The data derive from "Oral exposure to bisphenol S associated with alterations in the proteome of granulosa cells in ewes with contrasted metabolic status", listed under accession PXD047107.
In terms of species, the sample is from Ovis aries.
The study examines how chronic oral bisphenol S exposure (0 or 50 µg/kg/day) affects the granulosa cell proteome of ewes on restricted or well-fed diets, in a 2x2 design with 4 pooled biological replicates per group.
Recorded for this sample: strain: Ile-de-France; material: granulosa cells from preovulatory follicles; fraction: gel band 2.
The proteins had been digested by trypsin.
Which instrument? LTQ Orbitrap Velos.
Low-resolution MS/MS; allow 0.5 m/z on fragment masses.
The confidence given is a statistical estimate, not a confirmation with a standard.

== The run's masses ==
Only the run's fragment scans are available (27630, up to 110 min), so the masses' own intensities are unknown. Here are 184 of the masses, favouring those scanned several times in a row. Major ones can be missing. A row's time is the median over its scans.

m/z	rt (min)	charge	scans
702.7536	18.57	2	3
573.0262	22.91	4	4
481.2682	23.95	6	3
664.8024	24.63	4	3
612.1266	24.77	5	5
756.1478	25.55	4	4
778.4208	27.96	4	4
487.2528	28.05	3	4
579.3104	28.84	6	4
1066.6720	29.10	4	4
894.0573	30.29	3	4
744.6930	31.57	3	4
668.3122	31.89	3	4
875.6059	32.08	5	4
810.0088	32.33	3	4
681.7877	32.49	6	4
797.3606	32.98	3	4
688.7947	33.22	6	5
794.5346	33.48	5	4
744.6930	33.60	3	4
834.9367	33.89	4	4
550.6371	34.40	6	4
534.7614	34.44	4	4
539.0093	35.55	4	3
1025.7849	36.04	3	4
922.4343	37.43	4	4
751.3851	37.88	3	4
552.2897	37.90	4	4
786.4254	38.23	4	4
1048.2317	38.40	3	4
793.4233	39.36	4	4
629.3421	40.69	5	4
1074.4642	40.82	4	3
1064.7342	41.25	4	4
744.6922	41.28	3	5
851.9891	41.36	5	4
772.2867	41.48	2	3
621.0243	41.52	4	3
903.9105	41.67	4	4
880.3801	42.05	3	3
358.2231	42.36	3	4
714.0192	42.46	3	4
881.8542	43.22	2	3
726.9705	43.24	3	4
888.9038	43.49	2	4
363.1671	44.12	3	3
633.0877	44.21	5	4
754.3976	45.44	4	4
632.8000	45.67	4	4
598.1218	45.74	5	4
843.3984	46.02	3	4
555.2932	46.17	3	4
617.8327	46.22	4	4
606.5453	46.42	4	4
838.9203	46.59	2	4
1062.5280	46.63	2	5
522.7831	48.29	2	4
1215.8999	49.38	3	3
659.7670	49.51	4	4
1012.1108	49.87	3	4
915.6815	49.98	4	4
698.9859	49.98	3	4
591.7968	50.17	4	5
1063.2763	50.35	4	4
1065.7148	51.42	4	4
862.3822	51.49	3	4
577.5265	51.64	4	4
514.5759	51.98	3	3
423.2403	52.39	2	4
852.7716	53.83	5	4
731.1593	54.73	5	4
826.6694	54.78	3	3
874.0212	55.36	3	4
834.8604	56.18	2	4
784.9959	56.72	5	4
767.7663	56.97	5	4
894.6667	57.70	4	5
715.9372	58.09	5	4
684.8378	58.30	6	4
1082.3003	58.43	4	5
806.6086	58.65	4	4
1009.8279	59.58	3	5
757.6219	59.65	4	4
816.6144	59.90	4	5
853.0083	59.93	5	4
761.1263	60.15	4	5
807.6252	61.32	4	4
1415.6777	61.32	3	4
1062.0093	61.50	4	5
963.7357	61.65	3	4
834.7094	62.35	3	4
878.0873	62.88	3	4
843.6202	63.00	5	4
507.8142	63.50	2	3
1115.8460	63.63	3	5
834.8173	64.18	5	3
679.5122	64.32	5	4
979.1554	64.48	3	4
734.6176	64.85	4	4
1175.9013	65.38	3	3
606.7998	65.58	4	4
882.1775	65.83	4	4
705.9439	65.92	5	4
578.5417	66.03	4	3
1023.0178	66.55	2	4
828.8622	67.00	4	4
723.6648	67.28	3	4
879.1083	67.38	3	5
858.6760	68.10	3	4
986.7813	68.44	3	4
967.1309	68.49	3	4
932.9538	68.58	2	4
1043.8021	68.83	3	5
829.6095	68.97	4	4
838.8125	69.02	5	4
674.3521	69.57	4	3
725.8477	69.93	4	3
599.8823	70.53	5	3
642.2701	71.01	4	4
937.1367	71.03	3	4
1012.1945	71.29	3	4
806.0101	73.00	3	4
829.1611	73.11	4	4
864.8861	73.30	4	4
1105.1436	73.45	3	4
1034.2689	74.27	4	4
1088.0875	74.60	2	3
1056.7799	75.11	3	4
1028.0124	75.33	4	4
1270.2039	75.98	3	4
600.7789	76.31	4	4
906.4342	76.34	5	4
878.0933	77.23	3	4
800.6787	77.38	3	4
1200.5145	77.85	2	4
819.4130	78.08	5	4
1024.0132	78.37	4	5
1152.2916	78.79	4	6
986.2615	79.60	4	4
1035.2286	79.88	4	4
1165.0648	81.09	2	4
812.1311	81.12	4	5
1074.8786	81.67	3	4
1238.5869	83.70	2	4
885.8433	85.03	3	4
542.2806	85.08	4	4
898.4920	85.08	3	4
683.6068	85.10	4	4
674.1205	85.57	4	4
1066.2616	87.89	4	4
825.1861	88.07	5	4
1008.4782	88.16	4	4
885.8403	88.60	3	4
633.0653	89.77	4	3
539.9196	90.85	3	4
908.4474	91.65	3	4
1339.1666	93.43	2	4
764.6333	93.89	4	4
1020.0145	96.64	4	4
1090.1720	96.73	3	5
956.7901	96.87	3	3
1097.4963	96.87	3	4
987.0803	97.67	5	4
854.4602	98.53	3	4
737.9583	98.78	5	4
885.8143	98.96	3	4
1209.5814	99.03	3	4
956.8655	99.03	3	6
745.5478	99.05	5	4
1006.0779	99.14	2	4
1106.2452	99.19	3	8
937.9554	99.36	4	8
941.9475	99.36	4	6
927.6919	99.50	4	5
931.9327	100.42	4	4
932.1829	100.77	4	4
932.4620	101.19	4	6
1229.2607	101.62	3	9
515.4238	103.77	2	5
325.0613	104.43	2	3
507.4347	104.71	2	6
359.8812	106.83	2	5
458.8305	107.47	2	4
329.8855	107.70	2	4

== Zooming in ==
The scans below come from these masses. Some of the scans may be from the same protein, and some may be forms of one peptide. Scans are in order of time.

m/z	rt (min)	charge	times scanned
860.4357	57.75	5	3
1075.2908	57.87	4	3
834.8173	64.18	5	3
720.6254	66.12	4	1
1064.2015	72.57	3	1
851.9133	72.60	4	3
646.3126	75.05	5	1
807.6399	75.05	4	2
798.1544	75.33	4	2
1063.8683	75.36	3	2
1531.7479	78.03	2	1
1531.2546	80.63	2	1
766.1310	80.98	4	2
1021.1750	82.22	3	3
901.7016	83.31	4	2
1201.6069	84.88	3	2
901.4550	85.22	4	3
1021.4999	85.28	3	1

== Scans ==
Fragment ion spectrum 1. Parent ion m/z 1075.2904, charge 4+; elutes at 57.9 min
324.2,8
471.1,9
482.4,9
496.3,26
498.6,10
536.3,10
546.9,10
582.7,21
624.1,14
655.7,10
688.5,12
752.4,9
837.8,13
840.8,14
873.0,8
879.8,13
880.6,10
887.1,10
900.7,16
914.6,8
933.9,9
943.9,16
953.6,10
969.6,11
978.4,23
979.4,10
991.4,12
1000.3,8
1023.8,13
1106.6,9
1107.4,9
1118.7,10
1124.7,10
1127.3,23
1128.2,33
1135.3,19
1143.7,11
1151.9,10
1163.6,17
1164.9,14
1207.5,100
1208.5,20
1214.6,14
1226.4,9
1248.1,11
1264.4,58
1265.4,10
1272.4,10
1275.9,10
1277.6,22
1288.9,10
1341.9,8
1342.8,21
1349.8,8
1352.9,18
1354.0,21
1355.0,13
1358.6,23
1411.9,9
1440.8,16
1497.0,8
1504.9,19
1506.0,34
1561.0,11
Best match: KPPDADGC(+71.04)LHADPDLGVLC(+57.02)PTGC(+57.02)QLQDTLVKQERPVRK - 30%
Source protein: Fibrinogen beta chain (JEQ12_007054, A0A836CUX2), if the peptide is right
Peak annotations:
655.7 y(5)
1354.0 y(11)
1127.3 y(19)(2+)
1207.5 y(20)(2+)
1341.9 y(23)(2+)
1358.6 y(36)(3+)
624.1 b(6)
752.4 b(14)(2+)
887.1 b(17)(2+)
482.4 y(4)-17
1342.8 b(25)-18(2+)
1355.0 y(11)+i

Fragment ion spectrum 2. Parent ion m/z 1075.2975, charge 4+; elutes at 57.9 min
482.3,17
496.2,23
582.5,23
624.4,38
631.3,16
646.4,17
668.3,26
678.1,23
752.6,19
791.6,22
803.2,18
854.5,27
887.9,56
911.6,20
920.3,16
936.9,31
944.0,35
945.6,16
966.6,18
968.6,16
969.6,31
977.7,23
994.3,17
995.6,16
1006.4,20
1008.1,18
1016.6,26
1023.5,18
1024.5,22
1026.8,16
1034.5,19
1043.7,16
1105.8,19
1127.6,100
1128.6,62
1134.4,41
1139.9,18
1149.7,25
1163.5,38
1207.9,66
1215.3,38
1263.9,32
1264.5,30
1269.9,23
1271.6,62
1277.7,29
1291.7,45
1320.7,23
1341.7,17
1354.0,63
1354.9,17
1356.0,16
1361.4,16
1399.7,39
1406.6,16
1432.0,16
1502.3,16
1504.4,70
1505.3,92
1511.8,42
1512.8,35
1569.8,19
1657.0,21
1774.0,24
Best match: KPPDADGC(+71.04)LHADPDLGVLC(+57.02)PTGC(+57.02)QLQDTLVKQERPVRK - 35%
Source protein: Fibrinogen beta chain (JEQ12_007054, A0A836CUX2), if the peptide is right
Peak annotations:
1139.9 y(9)
1354.0 y(11)
1127.6 y(19)(2+)
1263.9 y(21)(2+)
1341.7 y(23)(2+)
1504.4 y(26)(2+)
624.4 b(6)
968.6 b(9)
1105.8 b(10)
1291.7 b(12)
646.4 b(12)(2+)
752.6 b(14)(2+)
1023.5 b(19)(2+)
1016.6 b(28)(3+)
1215.3 b(33)(3+)
1657.0 y(29)-18(2+) or b(16)-17
1354.9 y(11)+i

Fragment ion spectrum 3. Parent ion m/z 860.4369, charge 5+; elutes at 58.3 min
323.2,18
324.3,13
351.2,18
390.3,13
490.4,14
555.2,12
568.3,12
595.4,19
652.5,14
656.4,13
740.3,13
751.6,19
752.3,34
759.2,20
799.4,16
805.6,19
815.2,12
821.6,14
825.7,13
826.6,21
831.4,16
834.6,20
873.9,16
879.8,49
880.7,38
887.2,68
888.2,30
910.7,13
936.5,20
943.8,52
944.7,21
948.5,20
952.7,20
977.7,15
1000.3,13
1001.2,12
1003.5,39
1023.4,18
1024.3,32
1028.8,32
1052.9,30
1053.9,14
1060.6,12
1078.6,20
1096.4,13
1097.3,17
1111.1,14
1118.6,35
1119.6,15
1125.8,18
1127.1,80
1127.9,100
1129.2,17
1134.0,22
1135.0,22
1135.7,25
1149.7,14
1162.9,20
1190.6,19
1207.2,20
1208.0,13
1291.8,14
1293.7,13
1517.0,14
Best match: KPPDADGC(+71.04)LHADPDLGVLC(+57.02)PTGC(+57.02)QLQDTLVKQERPVRK - 30%
Source protein: Fibrinogen beta chain (JEQ12_007054, A0A836CUX2), if the peptide is right
Peak annotations:
1078.6 y(18)(2+)
1127.1 y(19)(2+)
1207.2 y(20)(2+)
1003.5 y(26)(3+)
1111.1 y(29)(3+)
323.2 b(3)
1291.8 b(12)
752.3 b(14)(2+)
887.2 b(17)(2+)
943.8 b(18)(2+)
1023.4 b(19)(2+)

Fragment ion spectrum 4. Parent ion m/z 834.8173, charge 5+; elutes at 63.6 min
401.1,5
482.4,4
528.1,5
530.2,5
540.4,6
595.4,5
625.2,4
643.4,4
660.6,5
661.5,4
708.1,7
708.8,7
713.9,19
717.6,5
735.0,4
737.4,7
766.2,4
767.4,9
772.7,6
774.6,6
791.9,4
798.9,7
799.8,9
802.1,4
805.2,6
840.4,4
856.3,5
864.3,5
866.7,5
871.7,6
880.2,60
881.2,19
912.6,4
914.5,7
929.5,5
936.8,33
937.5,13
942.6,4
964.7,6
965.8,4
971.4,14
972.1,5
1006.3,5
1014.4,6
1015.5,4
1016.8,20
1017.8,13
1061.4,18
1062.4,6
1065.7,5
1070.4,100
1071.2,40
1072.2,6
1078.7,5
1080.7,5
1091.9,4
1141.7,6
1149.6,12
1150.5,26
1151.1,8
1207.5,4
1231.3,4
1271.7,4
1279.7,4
Best match: KPPDADGC(+57.02)LHADPDLGVLC(+57.02)PTGC(+71.04)QLQDTLVKQERPVR - 35%
Source protein: Fibrinogen beta chain (JEQ12_007054, A0A836CUX2), if the peptide is right
Peak annotations:
912.6 y(7)
971.4 y(16)(2+)
1070.4 y(18)(2+)
713.9 y(18)(3+)
1150.5 y(19)(2+)
880.2 b(17)(2+)
936.8 b(18)(2+)
1016.8 b(19)(2+)
937.5 b(9)-17
767.4 y(6)-17 or y(19)(3+)
1061.4 y(18)-18(2+) or y(18)-17(2+)

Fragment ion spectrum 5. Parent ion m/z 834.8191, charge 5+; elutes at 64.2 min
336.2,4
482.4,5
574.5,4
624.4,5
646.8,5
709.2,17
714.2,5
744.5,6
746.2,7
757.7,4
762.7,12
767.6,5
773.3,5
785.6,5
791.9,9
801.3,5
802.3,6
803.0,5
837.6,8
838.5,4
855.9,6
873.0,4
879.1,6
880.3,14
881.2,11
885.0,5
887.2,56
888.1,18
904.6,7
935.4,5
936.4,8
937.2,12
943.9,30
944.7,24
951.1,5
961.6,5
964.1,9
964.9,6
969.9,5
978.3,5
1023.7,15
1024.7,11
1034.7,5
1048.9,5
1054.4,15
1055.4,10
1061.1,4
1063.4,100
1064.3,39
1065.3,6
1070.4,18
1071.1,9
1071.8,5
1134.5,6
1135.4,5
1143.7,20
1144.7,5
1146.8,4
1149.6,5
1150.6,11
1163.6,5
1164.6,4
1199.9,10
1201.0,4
Best match: not identified

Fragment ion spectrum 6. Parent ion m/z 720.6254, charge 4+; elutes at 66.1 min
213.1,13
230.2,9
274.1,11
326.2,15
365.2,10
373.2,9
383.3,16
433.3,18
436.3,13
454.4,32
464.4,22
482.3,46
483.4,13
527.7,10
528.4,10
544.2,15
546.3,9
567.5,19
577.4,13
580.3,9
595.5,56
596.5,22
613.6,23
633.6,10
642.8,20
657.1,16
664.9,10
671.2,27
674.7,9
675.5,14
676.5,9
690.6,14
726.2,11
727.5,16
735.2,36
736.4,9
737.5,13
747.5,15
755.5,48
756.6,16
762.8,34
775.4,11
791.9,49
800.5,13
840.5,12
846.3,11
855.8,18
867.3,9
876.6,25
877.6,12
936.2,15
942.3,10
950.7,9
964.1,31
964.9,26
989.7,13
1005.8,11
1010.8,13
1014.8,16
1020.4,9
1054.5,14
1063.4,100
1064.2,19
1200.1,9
Best match: PDLGVLC(+57.02)PTGC(+57.02)QLQDTLVKQERPVR - 99%
Source protein: Fibrinogen beta chain (JEQ12_007054, A0A836CUX2)
Peak annotations:
274.1 y(2)
613.6 y(10)(2+)
735.2 y(12)(2+)
791.9 y(13)(2+)
855.8 y(14)(2+)
964.1 y(16)(2+)
1014.8 y(17)(2+)
1063.4 y(18)(2+)
762.8 y(19)(3+)
1200.1 y(20)(2+)
800.5 y(20)(3+)
213.1 b(2)
326.2 b(3)
383.3 b(4)
482.3 b(5)
595.5 b(6)
755.5 b(7)
365.2 b(4)-18
464.4 b(5)-18
577.4 b(6)-18
454.4 a(5)
483.4 b(5)+i
596.5 b(6)+i
756.6 b(7)+i

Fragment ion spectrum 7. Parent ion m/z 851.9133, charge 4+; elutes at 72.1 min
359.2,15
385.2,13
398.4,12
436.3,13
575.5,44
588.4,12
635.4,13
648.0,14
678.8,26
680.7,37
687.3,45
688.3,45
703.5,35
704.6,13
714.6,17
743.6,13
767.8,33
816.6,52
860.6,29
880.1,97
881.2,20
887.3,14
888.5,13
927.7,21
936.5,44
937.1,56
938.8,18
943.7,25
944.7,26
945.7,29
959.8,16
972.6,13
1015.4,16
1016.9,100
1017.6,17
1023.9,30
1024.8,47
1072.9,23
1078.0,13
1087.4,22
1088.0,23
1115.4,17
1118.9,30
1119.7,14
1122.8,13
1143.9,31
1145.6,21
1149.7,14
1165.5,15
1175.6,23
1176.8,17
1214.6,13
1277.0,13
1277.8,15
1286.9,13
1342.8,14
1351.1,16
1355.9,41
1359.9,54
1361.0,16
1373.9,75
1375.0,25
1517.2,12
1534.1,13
Best match: KPPDADGC(+57.02)LHADPDLGVLC(+57.02)PTGC(+71.04)QLQDTLVK - 40%
Source protein: Fibrinogen beta chain (JEQ12_007054, A0A836CUX2), if the peptide is right
Peak annotations:
575.5 y(5)
703.5 y(6)
816.6 y(7)
944.7 y(8)
1118.9 y(9)
1175.6 y(10)
1373.9 y(12)
767.8 y(13)(2+)
1277.8 b(12)
688.3 b(13)(2+)
880.1 b(17)(2+)
936.5 b(18)(2+)
1016.9 b(19)(2+)
1143.9 b(22)(2+)
1355.9 y(12)-18
1145.6 b(11)-17
1342.8 b(25)-18(2+)
927.7 b(18)-18(2+) or y(8)-17
704.6 y(6)+i
1119.7 y(9)+i
1176.8 y(10)+i
1375.0 y(12)+i

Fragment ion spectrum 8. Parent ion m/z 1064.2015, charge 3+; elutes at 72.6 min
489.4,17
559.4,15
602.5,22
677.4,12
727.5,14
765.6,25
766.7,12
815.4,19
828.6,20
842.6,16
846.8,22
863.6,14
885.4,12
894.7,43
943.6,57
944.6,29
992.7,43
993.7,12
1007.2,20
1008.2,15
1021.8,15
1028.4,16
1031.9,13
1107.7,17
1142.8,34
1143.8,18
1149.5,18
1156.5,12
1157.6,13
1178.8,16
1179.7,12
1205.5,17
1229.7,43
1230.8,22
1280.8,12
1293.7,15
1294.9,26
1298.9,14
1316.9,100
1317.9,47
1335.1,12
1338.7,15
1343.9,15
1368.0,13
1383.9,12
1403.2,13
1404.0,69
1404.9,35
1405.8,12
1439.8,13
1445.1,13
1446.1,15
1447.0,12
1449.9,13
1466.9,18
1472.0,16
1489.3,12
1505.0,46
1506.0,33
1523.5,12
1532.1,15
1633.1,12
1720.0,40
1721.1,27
Best match: KSVEDLRNNVESVSQTSSSTFEYITQLK via the M+1 peak - 25%; or KSVEDLRN(+0.98)NVESVSQTSSSTFEYITQLK - 25%; or KSVEDLRNN(+0.98)VESVSQTSSSTFEYITQLK - 25%; or KSVEDLR(+0.98)NNVESVSQTSSSTFEYITQLK - 10%
Source protein: Fibrinogen beta chain (JEQ12_007054, A0A836CUX2), if the peptide is right
Peak annotations (top candidate):
489.4 y(4)
602.5 y(5)
765.6 y(6)
894.7 y(7)
1142.8 y(9)
1229.7 y(10)
1316.9 y(11)
1404.0 y(12)
1505.0 y(13)
1633.1 y(14)
1720.0 y(15)
559.4 b(5)
828.6 b(7)
1294.9 b(23)(2+)
1298.9 y(11)-18
1343.9 a(12)
766.7 y(6)+i
1143.8 y(9)+i
1230.8 y(10)+i
1317.9 y(11)+i
1404.9 y(12)+i
1506.0 y(13)+i
1721.1 y(15)+i

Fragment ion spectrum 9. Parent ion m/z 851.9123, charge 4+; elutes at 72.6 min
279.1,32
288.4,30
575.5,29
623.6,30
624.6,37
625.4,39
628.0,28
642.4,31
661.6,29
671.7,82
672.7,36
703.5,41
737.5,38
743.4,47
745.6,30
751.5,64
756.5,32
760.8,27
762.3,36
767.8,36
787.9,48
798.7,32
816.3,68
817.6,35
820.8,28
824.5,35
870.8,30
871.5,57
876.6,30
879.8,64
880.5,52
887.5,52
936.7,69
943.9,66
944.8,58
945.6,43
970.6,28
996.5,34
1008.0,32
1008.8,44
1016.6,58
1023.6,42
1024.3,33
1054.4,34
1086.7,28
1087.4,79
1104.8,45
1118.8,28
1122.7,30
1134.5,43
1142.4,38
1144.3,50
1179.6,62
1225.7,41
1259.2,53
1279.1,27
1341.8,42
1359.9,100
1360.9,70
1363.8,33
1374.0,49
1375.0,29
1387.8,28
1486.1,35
Best match: KPPDADGC(+57.02)LHADPDLGVLC(+71.04)PTGC(+57.02)QLQDTLVK - 75%
Source protein: Fibrinogen beta chain (JEQ12_007054, A0A836CUX2), if the peptide is right
Peak annotations:
575.5 y(5)
703.5 y(6)
1104.8 y(9)
1359.9 y(12)
624.6 b(6)
745.6 b(14)(2+)
936.7 b(18)(2+)
1023.6 b(19)(2+)
1086.7 y(9)-18
1360.9 y(12)+i

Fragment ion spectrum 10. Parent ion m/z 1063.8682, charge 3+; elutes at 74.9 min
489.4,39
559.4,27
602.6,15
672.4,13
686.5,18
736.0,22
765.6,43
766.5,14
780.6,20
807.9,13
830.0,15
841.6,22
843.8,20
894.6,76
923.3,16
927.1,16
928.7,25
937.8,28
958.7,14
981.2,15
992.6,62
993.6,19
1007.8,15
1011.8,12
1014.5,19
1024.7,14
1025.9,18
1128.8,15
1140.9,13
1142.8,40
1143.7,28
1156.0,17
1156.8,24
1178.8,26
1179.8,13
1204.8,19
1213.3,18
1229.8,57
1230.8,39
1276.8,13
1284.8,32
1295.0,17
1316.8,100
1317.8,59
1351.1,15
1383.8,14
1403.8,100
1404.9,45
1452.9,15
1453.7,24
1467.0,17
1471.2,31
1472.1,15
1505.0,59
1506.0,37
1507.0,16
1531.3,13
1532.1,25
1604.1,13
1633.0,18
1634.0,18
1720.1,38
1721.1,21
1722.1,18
Best match: KSVEDLRNNVESVSQTSSSTFEYITQLK - 99%
Source protein: Fibrinogen beta chain (JEQ12_007054, A0A836CUX2)
Peak annotations:
489.4 y(4)
602.6 y(5)
765.6 y(6)
894.6 y(7)
1142.8 y(9)
1229.8 y(10)
1316.8 y(11)
1403.8 y(12)
1505.0 y(13)
1633.0 y(14)
1720.1 y(15)
992.6 y(26)(3+)
1531.3 y(27)(2+)
559.4 b(5)
672.4 b(6)
1284.8 b(11)
686.5 b(12)(2+)
736.0 b(13)(2+)
843.8 b(15)(2+)
937.8 b(17)(2+)
981.2 b(18)(2+)
1024.7 b(19)(2+)
1213.3 b(22)(2+)
1295.0 b(23)(2+)
1452.9 b(13)-18
928.7 b(17)-18(2+)
766.5 y(6)+i
1143.7 y(9)+i
1230.8 y(10)+i
1317.8 y(11)+i
1404.9 y(12)+i
1506.0 y(13)+i
1634.0 y(14)+i
1721.1 y(15)+i

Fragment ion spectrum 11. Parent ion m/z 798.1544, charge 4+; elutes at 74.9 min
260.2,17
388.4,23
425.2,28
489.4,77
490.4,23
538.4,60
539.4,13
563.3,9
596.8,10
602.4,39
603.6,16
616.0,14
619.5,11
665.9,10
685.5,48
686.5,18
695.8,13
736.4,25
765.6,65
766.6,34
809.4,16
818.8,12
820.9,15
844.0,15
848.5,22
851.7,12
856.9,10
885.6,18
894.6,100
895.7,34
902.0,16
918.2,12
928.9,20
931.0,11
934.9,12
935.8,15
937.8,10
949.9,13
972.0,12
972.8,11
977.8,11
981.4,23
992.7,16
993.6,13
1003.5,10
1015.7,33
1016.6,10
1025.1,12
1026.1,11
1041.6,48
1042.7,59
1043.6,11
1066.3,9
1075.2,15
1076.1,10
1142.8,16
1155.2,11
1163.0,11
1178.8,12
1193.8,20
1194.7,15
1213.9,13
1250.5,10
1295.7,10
The same neutral mass as scan 10, at another charge and at about the same time. Shared peaks include scan 10's b(17)(2+), b(18)(2+), y(4), y(5), y(6), y(7) and y(9).
Best match: KSVEDLRNNVESVSQTSSSTFEYITQLK - 99%
Source protein: Fibrinogen beta chain (JEQ12_007054, A0A836CUX2)
Peak annotations:
260.2 y(2)
388.4 y(3)
489.4 y(4)
602.4 y(5)
765.6 y(6)
894.6 y(7)
1041.6 y(8)
1142.8 y(9)
937.8 b(17)(2+)
981.4 b(18)(2+)
1075.2 b(20)(2+)
977.8 b(26)(3+)
1066.3 b(20)-18(2+)
490.4 y(4)+i
603.6 y(5)+i
766.6 y(6)+i
895.7 y(7)+i

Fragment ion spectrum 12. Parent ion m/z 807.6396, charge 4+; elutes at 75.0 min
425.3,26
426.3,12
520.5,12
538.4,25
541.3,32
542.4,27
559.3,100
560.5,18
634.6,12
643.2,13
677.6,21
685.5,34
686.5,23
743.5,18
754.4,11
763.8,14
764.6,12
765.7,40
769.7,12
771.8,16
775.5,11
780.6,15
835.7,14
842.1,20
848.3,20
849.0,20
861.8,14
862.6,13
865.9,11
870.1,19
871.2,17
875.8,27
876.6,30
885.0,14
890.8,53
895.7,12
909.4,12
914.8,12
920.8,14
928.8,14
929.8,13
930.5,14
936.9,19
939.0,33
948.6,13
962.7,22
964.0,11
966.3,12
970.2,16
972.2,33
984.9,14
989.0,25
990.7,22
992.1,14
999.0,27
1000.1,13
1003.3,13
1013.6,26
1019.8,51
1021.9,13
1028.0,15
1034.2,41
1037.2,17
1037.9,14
Best match: KSVEDLRNNVESVSQTSSSTFEYITQLK plus a calcium ion in place of two protons (+37.947 Da), site not determined - 25%
Source protein: Fibrinogen beta chain (JEQ12_007054, A0A836CUX2), if the peptide is right
Peak annotations:
765.7 y(6)
1037.2 y(18)(2+)
890.8 y(23)(3+)
1034.2 y(27)(3+)
559.3 b(5)
541.3 b(5)-18

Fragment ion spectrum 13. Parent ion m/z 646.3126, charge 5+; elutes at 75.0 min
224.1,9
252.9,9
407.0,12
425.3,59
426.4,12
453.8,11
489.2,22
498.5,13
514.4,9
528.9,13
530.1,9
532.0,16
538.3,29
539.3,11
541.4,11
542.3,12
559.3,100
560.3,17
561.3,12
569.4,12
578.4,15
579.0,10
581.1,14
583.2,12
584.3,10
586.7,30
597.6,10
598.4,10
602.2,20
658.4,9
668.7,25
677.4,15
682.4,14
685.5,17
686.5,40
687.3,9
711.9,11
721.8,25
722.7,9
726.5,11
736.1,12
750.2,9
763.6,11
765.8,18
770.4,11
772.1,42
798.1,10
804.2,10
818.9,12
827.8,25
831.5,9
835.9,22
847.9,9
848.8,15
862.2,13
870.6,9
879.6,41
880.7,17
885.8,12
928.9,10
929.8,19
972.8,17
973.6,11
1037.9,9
Best match: KSVEDLRNNVESVSQTSSSTFEYITQLK with a calcium ion in place of two protons (+37.947 Da); the site is not settled - 40%
Source protein: Fibrinogen beta chain (JEQ12_007054, A0A836CUX2), if the peptide is right
Peak annotations:
489.2 y(4)
602.2 y(5)
772.1 y(13)(2+)
835.9 y(14)(2+)
879.6 y(15)(2+)
559.3 b(5)
528.9 b(9)(2+)
578.4 b(10)(2+)
686.5 b(12)(2+)
736.1 b(13)(2+)
560.3 b(5)+i

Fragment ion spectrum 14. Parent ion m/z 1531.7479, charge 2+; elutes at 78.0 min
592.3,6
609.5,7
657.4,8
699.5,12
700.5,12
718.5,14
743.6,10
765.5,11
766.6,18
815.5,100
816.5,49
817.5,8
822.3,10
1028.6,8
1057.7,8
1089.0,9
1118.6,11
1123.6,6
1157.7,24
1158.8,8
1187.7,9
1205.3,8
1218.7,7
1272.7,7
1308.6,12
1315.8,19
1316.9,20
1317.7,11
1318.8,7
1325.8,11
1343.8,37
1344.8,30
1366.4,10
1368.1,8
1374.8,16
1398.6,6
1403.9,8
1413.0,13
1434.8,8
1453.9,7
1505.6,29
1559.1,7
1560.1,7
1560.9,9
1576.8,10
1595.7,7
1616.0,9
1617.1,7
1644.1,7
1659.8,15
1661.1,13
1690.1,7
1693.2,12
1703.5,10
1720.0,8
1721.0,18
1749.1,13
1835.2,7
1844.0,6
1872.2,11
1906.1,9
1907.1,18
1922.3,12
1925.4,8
Relative to scan 10, the neutral mass is about 127.10 Da lighter. Recurring here: that scan's y(6), y(11), y(12) and y(15). Shifted by that mass: that scan's b(11) to 1157.7 (b(10) here).
Best match: SVEDLRN(+0.98)NVESVSQTSSSTFEYITQLK - 55%; or SVEDLRNN(+0.98)VESVSQTSSSTFEYITQLK - 25%
Source protein: Fibrinogen beta chain (JEQ12_007054, A0A836CUX2), if the peptide is right
Peak annotations (top candidate):
765.5 y(6)
1316.9 y(11)
1403.9 y(12)
1720.0 y(15)
1906.1 y(17)
815.5 b(7)
1028.6 b(9)
1157.7 b(10)
1343.8 b(12)
1559.1 b(14)
1659.8 b(15)
1616.0 y(14)-17
1325.8 b(12)-18
1315.8 a(12)
816.5 b(7)+i
1158.8 b(10)+i
1317.7 y(11)+i
1344.8 b(12)+i
1560.1 b(14)+i
1617.1 y(14)-17+i

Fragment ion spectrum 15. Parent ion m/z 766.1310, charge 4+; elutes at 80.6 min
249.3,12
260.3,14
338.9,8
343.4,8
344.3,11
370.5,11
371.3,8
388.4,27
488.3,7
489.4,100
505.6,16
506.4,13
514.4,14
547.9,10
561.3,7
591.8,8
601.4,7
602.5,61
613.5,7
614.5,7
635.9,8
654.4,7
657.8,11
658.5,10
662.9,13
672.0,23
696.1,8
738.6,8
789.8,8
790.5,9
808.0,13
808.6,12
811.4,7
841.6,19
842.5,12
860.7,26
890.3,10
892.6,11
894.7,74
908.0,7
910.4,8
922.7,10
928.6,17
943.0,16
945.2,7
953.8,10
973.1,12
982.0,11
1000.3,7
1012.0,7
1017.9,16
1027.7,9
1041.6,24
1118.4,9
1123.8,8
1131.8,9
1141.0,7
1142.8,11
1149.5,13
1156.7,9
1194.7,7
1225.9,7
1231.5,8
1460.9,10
Compared with scan 10, the neutral mass is about 128.09 Da lighter. Recurring here: scan 10's y(4), y(5), y(7) and y(9). Moved by the same mass, divided by the ion's charge: that scan's b(11) to 1156.7 (b(10) here), b(13)(2+) to 672.0 (b(12)(2+) here), b(22)(2+) to 1149.5 (b(21)(2+) here).
Best match: SVEDLRNNVESVSQTSSSTFEYITQLK - 99%
Source protein: Fibrinogen beta chain (JEQ12_007054, A0A836CUX2)
Peak annotations:
260.3 y(2)
388.4 y(3)
489.4 y(4)
602.5 y(5)
894.7 y(7)
1041.6 y(8)
1142.8 y(9)
860.7 y(15)(2+)
953.8 y(17)(2+)
928.6 b(8)
1027.7 b(9)
514.4 b(9)(2+)
1156.7 b(10)
672.0 b(12)(2+)
1149.5 b(21)(2+)
808.0 y(14)-18(2+)
908.0 b(17)-18(2+)

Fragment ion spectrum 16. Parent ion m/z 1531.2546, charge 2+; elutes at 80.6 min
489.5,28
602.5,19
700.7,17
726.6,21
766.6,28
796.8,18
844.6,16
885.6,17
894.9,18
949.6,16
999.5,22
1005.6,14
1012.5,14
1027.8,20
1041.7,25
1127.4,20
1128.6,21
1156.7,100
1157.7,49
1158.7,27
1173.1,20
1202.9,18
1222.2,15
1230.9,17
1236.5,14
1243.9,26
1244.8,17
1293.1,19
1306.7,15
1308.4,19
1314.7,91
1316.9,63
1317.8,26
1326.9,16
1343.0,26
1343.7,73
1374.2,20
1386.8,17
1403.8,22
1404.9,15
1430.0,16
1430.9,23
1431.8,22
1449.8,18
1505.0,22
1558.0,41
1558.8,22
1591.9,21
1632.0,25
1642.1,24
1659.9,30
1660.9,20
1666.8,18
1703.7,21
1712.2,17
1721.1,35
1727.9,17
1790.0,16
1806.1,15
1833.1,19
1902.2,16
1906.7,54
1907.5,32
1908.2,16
Same neutral mass as scan 15, at another charge and at about the same time. Shared peaks include scan 15's b(9), b(10), y(4), y(5) and y(8).
Best match: SVEDLRNNVESVSQTSSSTFEYITQLK - 99%
Source protein: Fibrinogen beta chain (JEQ12_007054, A0A836CUX2)
Peak annotations:
489.5 y(4)
602.5 y(5)
1041.7 y(8)
1316.9 y(11)
1403.8 y(12)
1505.0 y(13)
700.7 b(6)
1027.8 b(9)
1156.7 b(10)
1243.9 b(11)
1558.0 b(14)
1833.1 b(17)
1230.9 b(22)(2+)
1386.8 y(12)-17
1727.9 b(16)-18
1157.7 b(10)+i
1244.8 b(11)+i
1317.8 y(11)+i
1404.9 y(12)+i
1558.8 b(14)+i

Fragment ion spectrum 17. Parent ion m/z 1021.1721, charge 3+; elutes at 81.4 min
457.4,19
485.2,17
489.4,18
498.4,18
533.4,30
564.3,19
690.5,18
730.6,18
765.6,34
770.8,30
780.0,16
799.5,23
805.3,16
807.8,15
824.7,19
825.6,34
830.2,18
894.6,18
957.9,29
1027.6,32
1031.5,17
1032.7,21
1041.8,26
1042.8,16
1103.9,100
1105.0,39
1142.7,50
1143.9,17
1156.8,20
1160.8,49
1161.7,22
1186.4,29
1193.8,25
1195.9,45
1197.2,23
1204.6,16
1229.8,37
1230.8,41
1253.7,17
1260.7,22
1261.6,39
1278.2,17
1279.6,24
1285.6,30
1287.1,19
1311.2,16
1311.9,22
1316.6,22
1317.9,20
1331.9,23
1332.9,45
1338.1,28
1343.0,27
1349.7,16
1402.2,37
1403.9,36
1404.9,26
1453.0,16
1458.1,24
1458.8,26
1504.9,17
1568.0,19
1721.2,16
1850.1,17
Same neutral mass as scan 16, at another charge. The peaks in common include that scan's b(9), b(10), b(22)(2+), y(4), y(8), y(12) and y(13).
Best match: SVEDLRNNVESVSQTSSSTFEYITQLK - 99%
Source protein: Fibrinogen beta chain (JEQ12_007054, A0A836CUX2)
Peak annotations:
489.4 y(4)
765.6 y(6)
894.6 y(7)
1041.8 y(8)
1142.7 y(9)
1229.8 y(10)
1403.9 y(12)
1504.9 y(13)
1027.6 b(9)
1156.8 b(10)
830.2 b(15)(2+)
1230.8 b(22)(2+)
1287.1 b(23)(2+)
1338.1 b(24)(2+)
1458.1 b(26)(2+)
1278.2 b(23)-18(2+)
1316.6 y(23)(2+) or y(11)
1042.8 y(8)+i
1143.9 y(9)+i
1404.9 y(12)+i

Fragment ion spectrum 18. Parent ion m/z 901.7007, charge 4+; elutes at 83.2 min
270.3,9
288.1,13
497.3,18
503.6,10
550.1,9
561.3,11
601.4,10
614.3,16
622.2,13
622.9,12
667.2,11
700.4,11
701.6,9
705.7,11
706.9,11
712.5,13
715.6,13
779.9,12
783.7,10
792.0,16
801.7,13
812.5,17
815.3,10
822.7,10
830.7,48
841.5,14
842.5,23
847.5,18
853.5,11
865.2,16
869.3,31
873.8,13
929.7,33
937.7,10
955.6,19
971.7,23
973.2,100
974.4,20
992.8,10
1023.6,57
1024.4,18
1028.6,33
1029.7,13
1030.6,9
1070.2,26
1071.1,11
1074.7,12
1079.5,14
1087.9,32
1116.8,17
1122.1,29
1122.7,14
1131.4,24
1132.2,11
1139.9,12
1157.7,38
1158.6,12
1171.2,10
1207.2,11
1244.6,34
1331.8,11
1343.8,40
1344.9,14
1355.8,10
Best match: SVEDLRN(+0.98)NVESVSQTSSSTFEYITQLKNIWK - 65%; or SVEDLRNN(+0.98)VESVSQTSSSTFEYITQLKNIWK - 30%
Source protein: Fibrinogen beta chain (JEQ12_007054, A0A836CUX2)
Peak annotations (top candidate):
801.7 y(6)
929.7 y(7)
792.0 y(12)(2+)
973.2 y(16)(2+)
1023.6 y(17)(2+)
1087.9 y(18)(2+)
1131.4 y(19)(2+)
700.4 b(6)
1028.6 b(9)
1157.7 b(10)
1244.6 b(11)
622.9 b(11)(2+)
1343.8 b(12)
779.9 b(14)(2+)
830.7 b(15)(2+)
865.2 b(16)-18(2+)
1029.7 b(9)+i
1158.6 b(10)+i
1344.9 b(12)+i

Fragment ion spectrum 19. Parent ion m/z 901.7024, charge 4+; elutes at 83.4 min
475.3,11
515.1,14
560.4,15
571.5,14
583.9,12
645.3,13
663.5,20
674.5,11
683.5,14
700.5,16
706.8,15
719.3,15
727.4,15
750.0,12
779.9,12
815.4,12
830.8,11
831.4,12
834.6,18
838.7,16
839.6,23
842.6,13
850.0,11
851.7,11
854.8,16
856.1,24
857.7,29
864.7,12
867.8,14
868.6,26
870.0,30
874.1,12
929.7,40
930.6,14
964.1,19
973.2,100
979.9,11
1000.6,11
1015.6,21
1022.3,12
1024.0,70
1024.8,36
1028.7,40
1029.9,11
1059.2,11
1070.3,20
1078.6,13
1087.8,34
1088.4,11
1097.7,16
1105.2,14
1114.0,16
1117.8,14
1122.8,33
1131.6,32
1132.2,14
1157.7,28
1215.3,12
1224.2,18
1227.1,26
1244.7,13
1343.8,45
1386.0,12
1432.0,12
Best match: SVEDLRN(+0.98)NVESVSQTSSSTFEYITQLKNIWK - 55%; or SVEDLRNN(+0.98)VESVSQTSSSTFEYITQLKNIWK - 30%
Source protein: Fibrinogen beta chain (JEQ12_007054, A0A836CUX2)
Peak annotations (top candidate):
560.4 y(4)
929.7 y(7)
842.6 y(13)(2+)
973.2 y(16)(2+)
1024.0 y(17)(2+)
1087.8 y(18)(2+)
1131.6 y(19)(2+)
1224.2 y(21)(2+)
700.5 b(6)
1028.7 b(9)
515.1 b(9)(2+)
1157.7 b(10)
1244.7 b(11)
1343.8 b(12)
830.8 b(15)(2+)
874.1 b(16)(2+)
683.5 b(6)-17
1000.6 a(9)
930.6 y(7)+i
1029.9 b(9)+i

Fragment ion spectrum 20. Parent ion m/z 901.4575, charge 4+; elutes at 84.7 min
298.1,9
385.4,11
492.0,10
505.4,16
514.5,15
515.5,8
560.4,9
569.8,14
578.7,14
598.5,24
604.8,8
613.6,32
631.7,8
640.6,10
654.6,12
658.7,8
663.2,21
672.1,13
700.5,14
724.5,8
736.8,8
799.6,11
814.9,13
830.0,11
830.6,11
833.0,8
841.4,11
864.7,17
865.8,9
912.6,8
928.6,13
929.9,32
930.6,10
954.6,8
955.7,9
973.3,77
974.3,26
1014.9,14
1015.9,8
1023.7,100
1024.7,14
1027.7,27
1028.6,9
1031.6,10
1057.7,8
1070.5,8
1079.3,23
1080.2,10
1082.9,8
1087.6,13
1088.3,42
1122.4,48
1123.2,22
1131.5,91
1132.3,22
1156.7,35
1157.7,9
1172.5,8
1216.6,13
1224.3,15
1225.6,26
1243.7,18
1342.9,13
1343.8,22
Against scan 15, the neutral mass is about 541.31 Da heavier. The peaks in common include scan 15's b(8), b(9), b(9)(2+), b(10) and b(12)(2+). Moved by the same mass, divided by the ion's charge: that scan's y(15)(2+) to 1131.5 (y(19)(2+) here), y(17)(2+) to 1224.3 (y(21)(2+) here).
Best match: SVEDLRNNVESVSQTSSSTFEYITQLKNIWK - 90%
Source protein: Fibrinogen beta chain (JEQ12_007054, A0A836CUX2)
Peak annotations:
560.4 y(4)
973.3 y(16)(2+)
1023.7 y(17)(2+)
1087.6 y(18)(2+)
1131.5 y(19)(2+)
1224.3 y(21)(2+)
700.5 b(6)
928.6 b(8)
1027.7 b(9)
514.5 b(9)(2+)
1156.7 b(10)
1243.7 b(11)
1342.9 b(12)
672.1 b(12)(2+)
830.0 b(15)(2+)
912.6 y(7)-17
1122.4 y(19)-18(2+)
864.7 b(16)-18(2+)
929.9 y(15)(2+) or y(7)
1028.6 b(9)+i
1157.7 b(10)+i

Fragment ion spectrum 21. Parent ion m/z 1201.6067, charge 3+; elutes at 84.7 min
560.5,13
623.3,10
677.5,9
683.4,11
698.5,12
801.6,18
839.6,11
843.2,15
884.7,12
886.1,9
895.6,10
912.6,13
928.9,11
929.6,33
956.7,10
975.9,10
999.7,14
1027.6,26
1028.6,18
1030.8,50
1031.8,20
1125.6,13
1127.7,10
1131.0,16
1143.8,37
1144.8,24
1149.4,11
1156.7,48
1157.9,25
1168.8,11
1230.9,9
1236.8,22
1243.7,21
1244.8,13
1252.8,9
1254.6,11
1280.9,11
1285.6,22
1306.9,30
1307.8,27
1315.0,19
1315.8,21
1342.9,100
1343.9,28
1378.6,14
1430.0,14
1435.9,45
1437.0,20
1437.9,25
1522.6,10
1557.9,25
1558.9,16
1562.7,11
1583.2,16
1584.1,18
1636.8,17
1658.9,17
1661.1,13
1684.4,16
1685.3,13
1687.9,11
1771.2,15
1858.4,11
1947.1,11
Same neutral mass as scan 20, at another charge and at about the same time. Recurring here: scan 20's b(9), b(10), b(11), b(12) and y(4).
Best match: SVEDLRNNVESVSQTSSSTFEYITQLKNIWK - 99%
Source protein: Fibrinogen beta chain (JEQ12_007054, A0A836CUX2)
Peak annotations:
560.5 y(4)
801.6 y(6)
1030.8 y(8)
1143.8 y(9)
1306.9 y(10)
1435.9 y(11)
1771.2 y(14)
886.1 y(14)(2+)
1027.6 b(9)
1156.7 b(10)
1243.7 b(11)
1342.9 b(12)
1557.9 b(14)
1658.9 b(15)
1149.4 b(21)(2+)
1230.9 b(22)(2+)
1522.6 b(27)(2+)
912.6 y(7)-17
683.4 b(6)-17
929.6 y(7) or y(15)(2+)
1028.6 b(9)+i
1031.8 y(8)+i
1144.8 y(9)+i
1157.9 b(10)+i
1244.8 b(11)+i
1307.8 y(10)+i
1343.9 b(12)+i
1437.0 y(11)+i
1558.9 b(14)+i

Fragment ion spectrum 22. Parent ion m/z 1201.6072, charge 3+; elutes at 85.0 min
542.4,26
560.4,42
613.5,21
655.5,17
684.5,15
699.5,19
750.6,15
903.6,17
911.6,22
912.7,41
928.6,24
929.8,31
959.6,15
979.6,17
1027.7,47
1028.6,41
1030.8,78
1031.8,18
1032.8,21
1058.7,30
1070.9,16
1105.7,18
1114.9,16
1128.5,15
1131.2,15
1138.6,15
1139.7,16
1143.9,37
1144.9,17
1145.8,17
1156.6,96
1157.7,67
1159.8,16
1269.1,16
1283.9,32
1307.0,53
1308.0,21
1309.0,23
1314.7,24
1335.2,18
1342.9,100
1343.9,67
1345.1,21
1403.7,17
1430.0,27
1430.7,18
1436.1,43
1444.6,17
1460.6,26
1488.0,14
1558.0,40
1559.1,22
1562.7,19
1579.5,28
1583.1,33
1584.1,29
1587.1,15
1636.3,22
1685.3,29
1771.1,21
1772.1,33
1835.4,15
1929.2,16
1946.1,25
The same neutral mass as scan 20, in a different charge state and at about the same time. Recurring here: that scan's b(8), b(9), b(10), b(12), y(4) and y(19)(2+).
Best match: SVEDLRNNVESVSQTSSSTFEYITQLKNIWK - 99%
Source protein: Fibrinogen beta chain (JEQ12_007054, A0A836CUX2)
Peak annotations:
560.4 y(4)
929.8 y(7)
1030.8 y(8)
1143.9 y(9)
1307.0 y(10)
1436.1 y(11)
1583.1 y(12)
1771.1 y(14)
1131.2 y(19)(2+)
1587.1 y(27)(2+)
928.6 b(8)
1027.7 b(9)
1156.6 b(10)
1342.9 b(12)
1430.0 b(13)
1558.0 b(14)
1579.5 b(28)(2+)
1636.3 b(29)(2+)
542.4 y(4)-18
912.7 y(7)-17
911.6 b(8)-17 or y(7)-18
1031.8 y(8)+i
1144.9 y(9)+i
1157.7 b(10)+i
1308.0 y(10)+i
1343.9 b(12)+i
1559.1 b(14)+i
1584.1 y(12)+i

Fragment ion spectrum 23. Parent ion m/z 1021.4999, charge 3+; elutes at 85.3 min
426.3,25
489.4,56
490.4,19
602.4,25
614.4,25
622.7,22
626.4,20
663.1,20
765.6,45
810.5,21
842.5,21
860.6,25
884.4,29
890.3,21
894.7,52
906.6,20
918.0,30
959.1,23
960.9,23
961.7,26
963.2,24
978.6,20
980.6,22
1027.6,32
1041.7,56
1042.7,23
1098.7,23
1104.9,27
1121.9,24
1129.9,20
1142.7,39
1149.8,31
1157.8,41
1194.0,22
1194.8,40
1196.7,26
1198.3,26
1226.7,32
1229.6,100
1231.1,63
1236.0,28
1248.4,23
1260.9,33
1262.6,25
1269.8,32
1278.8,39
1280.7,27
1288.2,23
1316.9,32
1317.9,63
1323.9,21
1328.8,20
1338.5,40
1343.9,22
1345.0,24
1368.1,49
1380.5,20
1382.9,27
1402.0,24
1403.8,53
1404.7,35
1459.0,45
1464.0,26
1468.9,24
Relative to scan 15, the neutral mass is about 0.98 Da heavier. The peaks in common include that scan's b(21)(2+), y(4), y(5), y(7), y(8), y(9) and y(15)(2+).
Best match: SVEDLRN(+0.98)NVESVSQTSSSTFEYITQLK - 55%; or SVEDLRNN(+0.98)VESVSQTSSSTFEYITQLK - 35%
Source protein: Fibrinogen beta chain (JEQ12_007054, A0A836CUX2)
Peak annotations (top candidate):
489.4 y(4)
602.4 y(5)
765.6 y(6)
894.7 y(7)
1041.7 y(8)
1142.7 y(9)
1229.6 y(10)
1403.8 y(12)
860.6 y(15)(2+)
1157.8 b(10)
1343.9 b(12)
1149.8 b(21)(2+)
1231.1 b(22)(2+)
1338.5 b(24)(2+)
1459.0 b(26)(2+)
1226.7 b(11)-18
1278.8 b(23)-18(2+)
1316.9 y(11) or y(23)(2+)
490.4 y(4)+i
1042.7 y(8)+i
1404.7 y(12)+i

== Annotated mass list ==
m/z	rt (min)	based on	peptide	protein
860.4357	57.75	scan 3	KPPDADGC(+71.04)LHADPDLGVLC(+57.02)PTGC(+57.02)QLQDTLVKQERPVRK (only a guess)	Fibrinogen beta chain (A0A836CUX2), if the peptide is right
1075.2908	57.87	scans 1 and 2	KPPDADGC(+71.04)LHADPDLGVLC(+57.02)PTGC(+57.02)QLQDTLVKQERPVRK (only a guess)	Fibrinogen beta chain (A0A836CUX2), if the peptide is right
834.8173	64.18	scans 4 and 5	KPPDADGC(+57.02)LHADPDLGVLC(+57.02)PTGC(+71.04)QLQDTLVKQERPVR (only a guess)	Fibrinogen beta chain (A0A836CUX2), if the peptide is right
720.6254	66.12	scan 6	PDLGVLC(+57.02)PTGC(+57.02)QLQDTLVKQERPVR	Fibrinogen beta chain (A0A836CUX2)
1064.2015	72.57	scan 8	KSVEDLRNNVESVSQTSSSTFEYITQLK via the M+1 peak (only a guess)	Fibrinogen beta chain (A0A836CUX2), if the peptide is right
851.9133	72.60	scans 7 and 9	KPPDADGC(+57.02)LHADPDLGVLC(+71.04)PTGC(+57.02)QLQDTLVK (uncertain)	Fibrinogen beta chain (A0A836CUX2), if the peptide is right
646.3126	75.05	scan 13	KSVEDLRNNVESVSQTSSSTFEYITQLK, carrying a calcium ion in place of two protons (+37.947 Da) at an undetermined site (only a guess)	Fibrinogen beta chain (A0A836CUX2), if the peptide is right
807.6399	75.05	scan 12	KSVEDLRNNVESVSQTSSSTFEYITQLK with a calcium ion in place of two protons (+37.947 Da) (unlocalised) (only a guess)	Fibrinogen beta chain (A0A836CUX2), if the peptide is right
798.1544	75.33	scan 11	KSVEDLRNNVESVSQTSSSTFEYITQLK	Fibrinogen beta chain (A0A836CUX2)
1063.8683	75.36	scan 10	KSVEDLRNNVESVSQTSSSTFEYITQLK	Fibrinogen beta chain (A0A836CUX2)
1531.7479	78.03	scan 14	SVEDLRN(+0.98)NVESVSQTSSSTFEYITQLK (uncertain)	Fibrinogen beta chain (A0A836CUX2), if the peptide is right
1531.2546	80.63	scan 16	SVEDLRNNVESVSQTSSSTFEYITQLK	Fibrinogen beta chain (A0A836CUX2)
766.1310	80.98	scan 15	SVEDLRNNVESVSQTSSSTFEYITQLK	Fibrinogen beta chain (A0A836CUX2)
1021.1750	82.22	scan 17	SVEDLRNNVESVSQTSSSTFEYITQLK	Fibrinogen beta chain (A0A836CUX2)
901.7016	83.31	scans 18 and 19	SVEDLRN(+0.98)NVESVSQTSSSTFEYITQLKNIWK (site uncertain)	Fibrinogen beta chain (A0A836CUX2)
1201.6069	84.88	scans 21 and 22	SVEDLRNNVESVSQTSSSTFEYITQLKNIWK	Fibrinogen beta chain (A0A836CUX2)
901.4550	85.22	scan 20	SVEDLRNNVESVSQTSSSTFEYITQLKNIWK	Fibrinogen beta chain (A0A836CUX2)
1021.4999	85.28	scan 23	SVEDLRN(+0.98)NVESVSQTSSSTFEYITQLK (site uncertain)	Fibrinogen beta chain (A0A836CUX2)

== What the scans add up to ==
- Scans 6, 10, 11, 15, 16, 17, 18, 19, 20, 21, 22 and 23: 4 peptides of Fibrinogen beta chain (JEQ12_007054, A0A836CUX2). These scans cover residues 103-159 of its 494 residues. Scans 1, 2, 3, 4, 7, 8, 9, 12, 13 and 14 may belong here too.